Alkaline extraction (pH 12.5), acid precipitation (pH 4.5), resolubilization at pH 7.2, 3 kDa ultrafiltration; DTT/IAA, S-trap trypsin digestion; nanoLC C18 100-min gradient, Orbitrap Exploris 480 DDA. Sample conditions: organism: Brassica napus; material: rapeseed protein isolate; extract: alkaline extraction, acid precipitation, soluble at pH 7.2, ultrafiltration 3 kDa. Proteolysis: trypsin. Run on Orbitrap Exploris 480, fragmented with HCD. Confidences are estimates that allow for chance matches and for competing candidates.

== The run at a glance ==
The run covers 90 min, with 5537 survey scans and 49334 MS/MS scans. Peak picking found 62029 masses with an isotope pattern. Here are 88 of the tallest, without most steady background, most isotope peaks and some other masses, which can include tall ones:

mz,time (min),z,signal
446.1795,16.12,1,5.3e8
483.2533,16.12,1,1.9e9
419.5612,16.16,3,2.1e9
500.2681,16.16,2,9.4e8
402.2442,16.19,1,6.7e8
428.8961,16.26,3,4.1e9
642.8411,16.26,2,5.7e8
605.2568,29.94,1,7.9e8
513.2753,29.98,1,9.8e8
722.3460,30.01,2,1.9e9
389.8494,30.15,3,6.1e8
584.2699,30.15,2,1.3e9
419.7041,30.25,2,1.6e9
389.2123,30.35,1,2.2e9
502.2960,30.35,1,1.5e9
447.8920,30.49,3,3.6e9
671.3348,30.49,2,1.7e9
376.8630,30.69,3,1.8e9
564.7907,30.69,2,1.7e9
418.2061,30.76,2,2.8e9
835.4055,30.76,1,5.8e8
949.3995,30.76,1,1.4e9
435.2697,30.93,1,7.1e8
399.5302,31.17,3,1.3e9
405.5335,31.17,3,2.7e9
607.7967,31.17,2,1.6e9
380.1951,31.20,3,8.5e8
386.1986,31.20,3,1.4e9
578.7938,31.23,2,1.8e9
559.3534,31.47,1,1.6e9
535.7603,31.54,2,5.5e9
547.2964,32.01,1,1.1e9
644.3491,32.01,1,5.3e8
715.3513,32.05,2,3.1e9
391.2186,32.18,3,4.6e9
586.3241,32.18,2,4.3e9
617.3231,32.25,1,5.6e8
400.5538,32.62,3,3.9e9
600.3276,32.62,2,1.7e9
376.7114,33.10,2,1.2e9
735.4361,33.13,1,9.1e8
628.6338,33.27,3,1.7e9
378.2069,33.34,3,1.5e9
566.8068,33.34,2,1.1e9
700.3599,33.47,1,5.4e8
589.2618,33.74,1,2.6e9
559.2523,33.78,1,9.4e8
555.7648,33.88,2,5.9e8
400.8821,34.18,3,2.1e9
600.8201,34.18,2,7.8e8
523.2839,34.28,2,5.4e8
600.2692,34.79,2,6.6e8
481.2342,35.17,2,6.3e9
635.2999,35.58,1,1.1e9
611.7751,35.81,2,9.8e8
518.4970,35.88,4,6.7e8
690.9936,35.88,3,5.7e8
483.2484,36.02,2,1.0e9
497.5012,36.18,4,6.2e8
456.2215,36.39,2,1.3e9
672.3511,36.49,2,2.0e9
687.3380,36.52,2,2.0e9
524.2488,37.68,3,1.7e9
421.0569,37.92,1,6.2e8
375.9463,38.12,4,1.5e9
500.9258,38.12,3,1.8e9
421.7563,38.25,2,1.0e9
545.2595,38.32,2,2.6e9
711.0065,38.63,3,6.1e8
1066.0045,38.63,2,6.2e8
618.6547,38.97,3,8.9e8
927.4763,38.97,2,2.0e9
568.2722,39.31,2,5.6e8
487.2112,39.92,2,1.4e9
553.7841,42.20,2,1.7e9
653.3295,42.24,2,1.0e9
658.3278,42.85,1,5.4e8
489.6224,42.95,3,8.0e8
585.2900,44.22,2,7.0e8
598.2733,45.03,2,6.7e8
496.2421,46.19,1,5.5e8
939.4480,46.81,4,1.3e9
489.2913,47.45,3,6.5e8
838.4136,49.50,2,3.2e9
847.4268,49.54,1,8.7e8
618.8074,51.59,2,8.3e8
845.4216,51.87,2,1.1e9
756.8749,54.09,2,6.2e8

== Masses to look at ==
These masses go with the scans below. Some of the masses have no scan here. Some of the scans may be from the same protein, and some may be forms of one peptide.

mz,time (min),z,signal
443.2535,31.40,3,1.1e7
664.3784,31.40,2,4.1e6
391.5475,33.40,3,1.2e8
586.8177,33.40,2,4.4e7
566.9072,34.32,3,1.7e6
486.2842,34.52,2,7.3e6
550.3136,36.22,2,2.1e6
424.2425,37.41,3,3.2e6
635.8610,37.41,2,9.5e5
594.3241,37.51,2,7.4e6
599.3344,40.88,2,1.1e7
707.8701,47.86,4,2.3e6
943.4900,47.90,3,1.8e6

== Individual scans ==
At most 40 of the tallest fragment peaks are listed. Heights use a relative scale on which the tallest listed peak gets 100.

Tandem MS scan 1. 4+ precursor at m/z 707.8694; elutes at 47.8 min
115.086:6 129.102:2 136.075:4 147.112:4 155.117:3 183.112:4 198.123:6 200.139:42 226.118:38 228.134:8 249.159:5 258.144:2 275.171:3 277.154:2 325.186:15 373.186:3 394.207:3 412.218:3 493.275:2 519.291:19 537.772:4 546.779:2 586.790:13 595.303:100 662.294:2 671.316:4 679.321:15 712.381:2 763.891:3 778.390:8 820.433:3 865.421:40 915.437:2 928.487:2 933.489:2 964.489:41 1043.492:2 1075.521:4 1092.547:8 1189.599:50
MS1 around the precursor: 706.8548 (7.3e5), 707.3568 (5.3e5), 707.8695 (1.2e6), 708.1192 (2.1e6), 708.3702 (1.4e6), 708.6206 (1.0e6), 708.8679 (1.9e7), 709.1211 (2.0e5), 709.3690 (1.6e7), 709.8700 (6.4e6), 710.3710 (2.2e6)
Proposed peptide: IYQTATHLPKVC[+57.0215]NIPQVSVC[+57.0215]PFQK
Certainty: 99%
Source protein: Napin (NAP1, P17333) (or a close relative)
Fragment assignments: 129.102 [y(1)-H2O], 136.075 [imm(Y)], 147.112 [y(1)], 198.123 [int. PQ-CO], 200.139 [int. NI-CO], 226.118 [int. PQ], 228.134 [int. NI], 249.159 [a(2)], 258.144 [y(2)-NH3], 275.171 [y(2)], 277.154 [b(2)], 325.186 [int. NIP], 373.186 [int. PFQ], 412.218 [int. PQVS], 519.291 [y(4)], 537.772 [y(9)-H2O 2+], 546.779 [y(9) 2+], 586.790 [y(10)-NH3 2+], 595.303 [y(10) 2+], 662.294 [y(5)-NH3], 671.316 [int. PQVSVC[+57.0215]], 679.321 [y(5)], 712.381 [int. PKVC[+57.0215]NI], 763.891 [b(13) 2+], 778.390 [y(6)], 820.433 [b(14) 2+], 865.421 [y(7)], 928.487 [b(8)], 964.489 [y(8)], 1075.521 [y(9)-NH3], 1092.547 [y(9)], 1189.599 [y(10)]

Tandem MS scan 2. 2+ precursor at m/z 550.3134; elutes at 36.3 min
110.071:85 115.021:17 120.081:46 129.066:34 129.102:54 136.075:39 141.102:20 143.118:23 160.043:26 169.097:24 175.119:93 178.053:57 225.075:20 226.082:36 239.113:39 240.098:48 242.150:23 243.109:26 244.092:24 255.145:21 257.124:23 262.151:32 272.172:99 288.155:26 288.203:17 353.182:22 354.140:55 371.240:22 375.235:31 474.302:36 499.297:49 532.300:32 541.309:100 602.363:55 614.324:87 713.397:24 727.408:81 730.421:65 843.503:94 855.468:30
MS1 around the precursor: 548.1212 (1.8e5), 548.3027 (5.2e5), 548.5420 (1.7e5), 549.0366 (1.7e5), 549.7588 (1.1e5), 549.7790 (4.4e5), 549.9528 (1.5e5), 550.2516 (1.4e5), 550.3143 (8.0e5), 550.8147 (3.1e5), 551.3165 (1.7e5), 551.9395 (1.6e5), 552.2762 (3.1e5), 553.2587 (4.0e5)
Proposed peptide: QQLQQVISR
Certainty: 99%
Source protein: Napin (NAP1, P17333) (or a close relative)
Fragment assignments: 175.119 [y(1)], 239.113 [b(2)-H2O], 240.098 [b(2)-NH3], 257.124 [b(2)], 262.151 [y(2)], 353.182 [b(3)-NH3], 375.235 [y(3)], 474.302 [y(4)], 541.309 [p-H2O 2+], 602.363 [y(5)], 713.397 [y(6)-NH3], 730.421 [y(6)], 843.503 [y(7)]

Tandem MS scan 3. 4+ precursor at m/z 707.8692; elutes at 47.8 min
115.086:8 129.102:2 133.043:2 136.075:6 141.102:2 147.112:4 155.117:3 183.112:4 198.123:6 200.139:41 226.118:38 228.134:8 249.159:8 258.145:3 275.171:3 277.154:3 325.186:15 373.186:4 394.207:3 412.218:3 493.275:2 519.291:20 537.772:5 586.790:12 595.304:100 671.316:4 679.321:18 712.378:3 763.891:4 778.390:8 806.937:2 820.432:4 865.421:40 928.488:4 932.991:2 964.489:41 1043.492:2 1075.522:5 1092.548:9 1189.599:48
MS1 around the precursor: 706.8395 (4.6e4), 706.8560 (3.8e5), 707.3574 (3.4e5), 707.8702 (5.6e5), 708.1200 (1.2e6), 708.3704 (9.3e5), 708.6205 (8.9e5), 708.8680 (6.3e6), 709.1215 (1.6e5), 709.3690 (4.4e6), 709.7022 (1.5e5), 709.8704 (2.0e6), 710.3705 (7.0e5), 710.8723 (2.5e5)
The same precursor as scan 1 and at about the same time. Shared peaks include that scan's y(4), y(5), y(6), y(7), y(8), y(9), y(10) and y(10) 2+.
Proposed peptide: IYQTATHLPKVC[+57.0215]NIPQVSVC[+57.0215]PFQK
Certainty: 99%
Source protein: Napin (NAP1, P17333) (or a close relative)
Fragment assignments: 129.102 [y(1)-H2O], 133.043 [imm(C(cam))], 136.075 [imm(Y)], 147.112 [y(1)], 198.123 [int. PQ-CO], 200.139 [int. NI-CO], 226.118 [int. PQ], 228.134 [int. NI], 249.159 [a(2)], 258.145 [y(2)-NH3], 275.171 [y(2)], 277.154 [b(2)], 325.186 [int. NIP], 373.186 [int. PFQ], 412.218 [int. PQVS], 519.291 [y(4)], 537.772 [y(9)-H2O 2+], 586.790 [y(10)-NH3 2+], 595.304 [y(10) 2+], 671.316 [int. PQVSVC[+57.0215]], 679.321 [y(5)], 712.378 [int. PKVC[+57.0215]NI], 763.891 [b(13) 2+], 778.390 [y(6)], 820.432 [b(14) 2+], 865.421 [y(7)], 928.488 [b(8)], 932.991 [b(16) 2+], 964.489 [y(8)], 1075.522 [y(9)-NH3], 1092.548 [y(9)], 1189.599 [y(10)]

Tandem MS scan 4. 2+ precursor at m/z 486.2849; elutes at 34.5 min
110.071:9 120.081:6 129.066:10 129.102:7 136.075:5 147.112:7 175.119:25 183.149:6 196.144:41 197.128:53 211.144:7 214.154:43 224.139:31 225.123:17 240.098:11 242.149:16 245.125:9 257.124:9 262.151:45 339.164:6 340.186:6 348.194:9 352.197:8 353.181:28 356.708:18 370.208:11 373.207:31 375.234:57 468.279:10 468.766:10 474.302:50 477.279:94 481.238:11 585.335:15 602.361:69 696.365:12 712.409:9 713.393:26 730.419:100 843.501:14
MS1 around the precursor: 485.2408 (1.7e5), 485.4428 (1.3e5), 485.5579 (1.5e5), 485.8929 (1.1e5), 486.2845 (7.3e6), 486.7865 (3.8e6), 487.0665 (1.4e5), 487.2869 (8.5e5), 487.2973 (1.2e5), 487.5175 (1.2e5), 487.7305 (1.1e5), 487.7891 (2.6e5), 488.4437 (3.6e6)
Against scan 2, this peptide measures about 128.06 Da lighter. The peaks in common include scan 2's y(1), y(2), y(3), y(4), y(5), y(6) and y(7).
Proposed peptide: QLQQVISR
Certainty: 99%
Source protein: Napin (NAP1, P17333) (or a close relative)
Fragment assignments: 175.119 [y(1)], 214.154 [a(2)], 224.139 [b(2)-H2O], 225.123 [b(2)-NH3], 242.149 [b(2)], 245.125 [y(2)-NH3], 257.124 [int. QQ], 262.151 [y(2)], 352.197 [b(3)-H2O], 353.181 [b(3)-NH3], 356.708 [y(6)-H2O 2+], 370.208 [b(3)], 375.234 [y(3)], 474.302 [y(4)], 477.279 [p-H2O 2+], 481.238 [b(4)-NH3], 585.335 [y(5)-NH3], 602.361 [y(5)], 712.409 [y(6)-H2O], 713.393 [y(6)-NH3], 730.419 [y(6)], 843.501 [y(7)]

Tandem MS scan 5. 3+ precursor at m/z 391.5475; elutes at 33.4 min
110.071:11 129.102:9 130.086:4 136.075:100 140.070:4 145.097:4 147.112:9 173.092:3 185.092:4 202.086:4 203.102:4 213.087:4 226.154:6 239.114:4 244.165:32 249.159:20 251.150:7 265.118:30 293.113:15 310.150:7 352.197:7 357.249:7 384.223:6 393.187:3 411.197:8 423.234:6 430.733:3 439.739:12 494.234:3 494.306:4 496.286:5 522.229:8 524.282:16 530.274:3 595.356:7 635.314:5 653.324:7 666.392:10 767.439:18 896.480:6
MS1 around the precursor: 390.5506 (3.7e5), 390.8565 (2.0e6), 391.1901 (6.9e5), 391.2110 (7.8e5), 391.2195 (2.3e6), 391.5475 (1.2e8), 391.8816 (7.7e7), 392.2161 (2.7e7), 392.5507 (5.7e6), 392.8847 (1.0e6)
Proposed peptide: IYQ[+0.9840]TATHLPK
Certainty: 99%
Source protein: Napin (NAP1, P17333) (or a close relative)
Fragment assignments: 110.071 [imm(H)], 129.102 [y(1)-H2O], 130.086 [y(1)-NH3], 136.075 [imm(Y)], 145.097 [int. TA-CO], 147.112 [y(1)], 173.092 [int. TA], 226.154 [y(2)-H2O], 239.114 [int. TH], 244.165 [y(2)], 249.159 [a(2)], 251.150 [int. HL], 265.118 [int. YQ[+0.9840]-CO], 293.113 [int. YQ[+0.9840]], 310.150 [int. ATH], 352.197 [int. THL], 357.249 [y(3)], 384.223 [y(7) 2+], 411.197 [int. TATH], 423.234 [int. ATHL], 439.739 [y(8)-H2O 2+], 494.306 [y(4)], 530.274 [y(9) 2+], 595.356 [y(5)], 666.392 [y(6)], 767.439 [y(7)], 896.480 [y(8)]

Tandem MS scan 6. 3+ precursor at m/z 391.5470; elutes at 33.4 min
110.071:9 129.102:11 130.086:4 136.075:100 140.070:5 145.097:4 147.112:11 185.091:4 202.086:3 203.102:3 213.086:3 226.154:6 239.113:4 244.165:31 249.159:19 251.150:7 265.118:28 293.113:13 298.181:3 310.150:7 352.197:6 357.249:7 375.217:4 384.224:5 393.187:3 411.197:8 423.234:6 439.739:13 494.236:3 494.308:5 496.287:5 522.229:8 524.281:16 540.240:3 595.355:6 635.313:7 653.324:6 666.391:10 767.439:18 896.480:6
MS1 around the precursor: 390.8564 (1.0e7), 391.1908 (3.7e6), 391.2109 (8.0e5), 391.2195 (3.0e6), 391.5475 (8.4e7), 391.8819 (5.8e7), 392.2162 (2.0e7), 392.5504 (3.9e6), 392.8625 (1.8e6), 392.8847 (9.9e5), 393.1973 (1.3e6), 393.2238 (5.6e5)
Same precursor as scan 5 and at about the same time. Shared peaks include scan 5's y(2), y(3), y(4), y(5), y(6), y(7), y(7) 2+ and y(8).
Proposed peptide: IYQ[+0.9840]TATHLPK
Certainty: 98%
Source protein: Napin (NAP1, P17333) (or a close relative)
Fragment assignments: 110.071 [imm(H)], 129.102 [y(1)-H2O], 130.086 [y(1)-NH3], 136.075 [imm(Y)], 147.112 [y(1)], 226.154 [y(2)-H2O], 239.113 [int. TH], 244.165 [y(2)], 249.159 [a(2)], 251.150 [int. HL], 265.118 [int. YQ[+0.9840]-CO], 293.113 [int. YQ[+0.9840]], 298.181 [y(5) 2+], 310.150 [int. ATH], 352.197 [int. THL], 357.249 [y(3)], 375.217 [y(7)-H2O 2+], 384.224 [y(7) 2+], 411.197 [int. TATH], 423.234 [int. ATHL], 439.739 [y(8)-H2O 2+], 494.308 [y(4)], 595.355 [y(5)], 666.391 [y(6)], 767.439 [y(7)], 896.480 [y(8)]

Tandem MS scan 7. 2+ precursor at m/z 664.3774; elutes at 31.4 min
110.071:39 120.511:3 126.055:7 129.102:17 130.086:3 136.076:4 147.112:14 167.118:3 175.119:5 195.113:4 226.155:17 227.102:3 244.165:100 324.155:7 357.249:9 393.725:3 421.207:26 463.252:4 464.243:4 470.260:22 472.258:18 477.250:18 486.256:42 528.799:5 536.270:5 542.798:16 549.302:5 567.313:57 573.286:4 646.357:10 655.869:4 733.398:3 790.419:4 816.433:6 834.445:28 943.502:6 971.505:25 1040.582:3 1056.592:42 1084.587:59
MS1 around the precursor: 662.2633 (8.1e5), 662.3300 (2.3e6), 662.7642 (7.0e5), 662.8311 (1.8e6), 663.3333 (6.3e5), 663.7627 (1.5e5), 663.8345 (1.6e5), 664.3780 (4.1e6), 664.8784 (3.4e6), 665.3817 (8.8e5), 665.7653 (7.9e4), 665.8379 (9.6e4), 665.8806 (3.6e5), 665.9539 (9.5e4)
Against scan 5, this peptide measures about 155.12 Da heavier. Recurring here: scan 5's y(1), y(2) and y(3).
Proposed peptide: RIYQTATHLPK
Certainty: 99%
Source protein: Napin (NAP1, P17333) (or a close relative)
Fragment assignments: 110.071 [imm(H)], 129.102 [y(1)-H2O], 130.086 [y(1)-NH3], 136.076 [imm(Y)], 147.112 [y(1)], 226.155 [y(2)-H2O], 244.165 [y(2)], 357.249 [y(3)], 477.250 [b(8)-H2O 2+], 486.256 [b(8) 2+], 542.798 [b(9) 2+], 655.869 [p-NH3 2+], 733.398 [b(6)], 816.433 [b(7)-H2O], 834.445 [b(7)], 971.505 [b(8)], 1056.592 [a(9)], 1084.587 [b(9)]

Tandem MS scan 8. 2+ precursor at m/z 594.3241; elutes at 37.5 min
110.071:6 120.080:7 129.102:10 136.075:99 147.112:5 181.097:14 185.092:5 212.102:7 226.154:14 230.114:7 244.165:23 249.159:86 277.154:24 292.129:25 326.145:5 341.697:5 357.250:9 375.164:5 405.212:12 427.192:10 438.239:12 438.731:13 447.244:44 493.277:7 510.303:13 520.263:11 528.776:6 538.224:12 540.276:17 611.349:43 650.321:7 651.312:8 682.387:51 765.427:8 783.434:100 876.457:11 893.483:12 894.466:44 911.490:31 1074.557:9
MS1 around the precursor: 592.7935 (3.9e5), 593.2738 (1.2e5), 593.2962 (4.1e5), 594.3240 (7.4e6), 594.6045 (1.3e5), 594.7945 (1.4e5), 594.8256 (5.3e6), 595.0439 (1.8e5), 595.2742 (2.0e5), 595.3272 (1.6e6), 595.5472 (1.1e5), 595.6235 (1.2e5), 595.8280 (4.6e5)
Against scan 5, this peptide measures about 15.01 Da heavier. The peaks in common include that scan's y(1), y(2) and y(3). Moved by the same mass: that scan's y(8) to 911.490.
Proposed peptide: IYQTATH[+15.9949]LPK
Certainty: 90%
Source protein: Napin (NAP1, P17333) (or a close relative)
Fragment assignments: 110.071 [imm(H)], 129.102 [y(1)-H2O], 136.075 [imm(Y)], 147.112 [y(1)], 212.102 [int. QT-H2O], 226.154 [y(2)-H2O], 230.114 [int. QT], 244.165 [y(2)], 249.159 [a(2)], 277.154 [b(2)], 292.129 [int. YQ], 326.145 [int. ATH[+15.9949]], 341.697 [y(6) 2+], 357.250 [y(3)], 405.212 [b(3)], 427.192 [int. TATH[+15.9949]], 447.244 [y(8)-H2O 2+], 493.277 [y(4)-NH3], 510.303 [y(4)], 528.776 [y(9)-H2O 2+], 611.349 [y(5)], 682.387 [y(6)], 765.427 [y(7)-H2O], 783.434 [y(7)], 893.483 [y(8)-H2O], 894.466 [y(8)-NH3], 911.490 [y(8)], 1074.557 [y(9)]

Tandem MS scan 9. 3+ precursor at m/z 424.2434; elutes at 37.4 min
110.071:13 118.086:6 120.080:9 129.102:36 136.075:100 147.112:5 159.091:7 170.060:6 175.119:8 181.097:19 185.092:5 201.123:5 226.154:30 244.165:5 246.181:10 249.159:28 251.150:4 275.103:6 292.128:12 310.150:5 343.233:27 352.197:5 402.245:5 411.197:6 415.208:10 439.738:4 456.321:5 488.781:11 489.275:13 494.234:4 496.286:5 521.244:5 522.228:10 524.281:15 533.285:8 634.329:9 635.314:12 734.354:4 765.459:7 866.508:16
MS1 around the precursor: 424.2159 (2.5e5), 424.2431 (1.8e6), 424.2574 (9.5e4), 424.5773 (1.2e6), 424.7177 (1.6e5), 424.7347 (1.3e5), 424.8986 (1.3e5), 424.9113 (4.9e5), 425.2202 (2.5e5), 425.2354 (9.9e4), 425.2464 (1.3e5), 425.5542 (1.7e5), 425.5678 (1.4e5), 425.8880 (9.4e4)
Proposed peptide: IYQTATHLPKV
Certainty: 99%
Source protein: Napin (NAP1, P17333) (or a close relative)
Fragment assignments: 110.071 [imm(H)], 118.086 [y(1)], 136.075 [imm(Y)], 226.154 [int. PK], 246.181 [y(2)], 249.159 [a(2)], 251.150 [int. HL], 292.128 [int. YQ], 310.150 [int. ATH], 343.233 [y(3)], 352.197 [int. THL], 411.197 [int. TATH], 456.321 [y(4)], 488.781 [y(9)-H2O 2+], 489.275 [y(9)-NH3 2+], 765.459 [y(7)], 866.508 [y(8)]

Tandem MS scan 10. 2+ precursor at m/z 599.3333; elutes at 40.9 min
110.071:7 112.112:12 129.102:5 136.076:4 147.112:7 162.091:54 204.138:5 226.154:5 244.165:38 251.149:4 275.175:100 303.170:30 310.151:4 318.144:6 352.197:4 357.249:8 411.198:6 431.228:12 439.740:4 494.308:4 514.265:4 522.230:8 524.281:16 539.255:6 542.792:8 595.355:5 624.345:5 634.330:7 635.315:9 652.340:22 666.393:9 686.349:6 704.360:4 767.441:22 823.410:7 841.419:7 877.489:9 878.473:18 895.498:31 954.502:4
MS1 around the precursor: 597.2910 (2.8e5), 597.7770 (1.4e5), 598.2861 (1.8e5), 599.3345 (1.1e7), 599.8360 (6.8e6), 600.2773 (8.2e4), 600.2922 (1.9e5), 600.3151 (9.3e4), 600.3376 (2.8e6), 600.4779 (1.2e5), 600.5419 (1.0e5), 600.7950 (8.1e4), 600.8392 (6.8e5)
Proposed peptide: [+26.0157]-IYQTATHLPK
Certainty: 45%
Alternative assignments: another sequence or form (55%)
Source protein: Napin (NAP1, P17333) (or a close relative), if the peptide is right
Fragment assignments: 110.071 [imm(H)], 112.112 [a(1)], 129.102 [y(1)-H2O], 136.076 [imm(Y)], 147.112 [y(1)], 226.154 [y(2)-H2O], 244.165 [y(2)], 251.149 [int. HL], 275.175 [a(2)], 303.170 [b(2)], 310.151 [int. ATH], 352.197 [int. THL], 357.249 [y(3)], 411.198 [int. TATH], 431.228 [b(3)], 439.740 [y(8)-NH3 2+], 494.308 [y(4)], 514.265 [b(4)-H2O], 595.355 [y(5)], 666.393 [y(6)], 686.349 [b(6)-H2O], 704.360 [b(6)], 767.441 [y(7)], 823.410 [b(7)-H2O], 841.419 [b(7)], 877.489 [y(8)-H2O], 878.473 [y(8)-NH3], 895.498 [y(8)], 954.502 [b(8)]

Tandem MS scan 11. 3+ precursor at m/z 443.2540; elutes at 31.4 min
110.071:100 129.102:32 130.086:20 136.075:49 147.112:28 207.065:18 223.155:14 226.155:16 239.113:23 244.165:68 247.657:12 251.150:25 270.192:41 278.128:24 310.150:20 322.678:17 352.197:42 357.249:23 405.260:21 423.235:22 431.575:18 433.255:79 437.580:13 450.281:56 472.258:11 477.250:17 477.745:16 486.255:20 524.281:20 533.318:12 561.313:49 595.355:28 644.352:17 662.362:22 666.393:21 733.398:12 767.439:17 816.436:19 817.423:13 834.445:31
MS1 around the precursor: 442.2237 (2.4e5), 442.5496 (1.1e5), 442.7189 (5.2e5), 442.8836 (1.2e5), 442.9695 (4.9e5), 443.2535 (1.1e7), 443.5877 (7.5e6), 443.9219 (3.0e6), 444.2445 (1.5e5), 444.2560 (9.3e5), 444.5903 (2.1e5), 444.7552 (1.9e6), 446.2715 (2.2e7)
Same neutral mass as scan 7, at another charge and at about the same time. Recurring here: that scan's b(6), b(7), b(8) 2+, y(1), y(2) and y(3).
Proposed peptide: RIYQTATHLPK
Certainty: 99%
Source protein: Napin (NAP1, P17333) (or a close relative)
Fragment assignments: 110.071 [imm(H)], 129.102 [y(1)-H2O], 130.086 [y(1)-NH3], 136.075 [imm(Y)], 147.112 [y(1)], 223.155 [int. HL-CO], 226.155 [y(2)-H2O], 239.113 [int. TH], 244.165 [y(2)], 247.657 [y(4) 2+], 251.150 [int. HL], 270.192 [b(2)], 310.150 [int. ATH], 322.678 [b(5)-H2O 2+], 352.197 [int. THL], 357.249 [y(3)], 405.260 [a(3)], 423.235 [int. ATHL], 433.255 [b(3)], 437.580 [p-NH3 3+], 477.250 [b(8)-H2O 2+], 477.745 [b(8)-NH3 2+], 486.255 [b(8) 2+], 533.318 [a(4)], 561.313 [b(4)], 595.355 [y(5)], 644.352 [b(5)-H2O], 662.362 [b(5)], 666.393 [y(6)], 733.398 [b(6)], 767.439 [y(7)], 816.436 [b(7)-H2O], 817.423 [b(7)-NH3], 834.445 [b(7)]

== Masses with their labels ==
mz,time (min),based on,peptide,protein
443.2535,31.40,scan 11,RIYQTATHLPK,NAP1 (or a close relative)
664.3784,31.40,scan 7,RIYQTATHLPK,NAP1 (or a close relative)
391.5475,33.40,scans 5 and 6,IYQ[+0.9840]TATHLPK,NAP1 (or a close relative)
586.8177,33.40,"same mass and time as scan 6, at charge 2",IYQ[+0.9840]TATHLPK,NAP1 (or a close relative)
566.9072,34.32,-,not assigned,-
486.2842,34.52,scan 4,QLQQVISR,NAP1 (or a close relative)
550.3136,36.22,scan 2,QQLQQVISR,NAP1 (or a close relative)
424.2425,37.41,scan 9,IYQTATHLPKV,NAP1 (or a close relative)
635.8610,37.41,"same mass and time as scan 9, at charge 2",IYQTATHLPKV,NAP1 (or a close relative)
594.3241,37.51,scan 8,IYQTATH[+15.9949]LPK,NAP1 (or a close relative)
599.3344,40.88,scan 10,[+26.0157]-IYQTATHLPK (only a guess),"NAP1 (or a close relative), if the peptide is right"
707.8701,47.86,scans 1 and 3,IYQTATHLPKVC[+57.0215]NIPQVSVC[+57.0215]PFQK,NAP1 (or a close relative)
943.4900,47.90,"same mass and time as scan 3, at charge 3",IYQTATHLPKVC[+57.0215]NIPQVSVC[+57.0215]PFQK,NAP1 (or a close relative)

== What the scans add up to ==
- Scans 1, 2, 3, 4, 5, 6, 7, 8, 9 and 11: 6 peptides of Napin (NAP1, P17333). These scans cover residues 141-173 of its 180 residues. Each could also come from a close relative. Scan 10 may belong here too.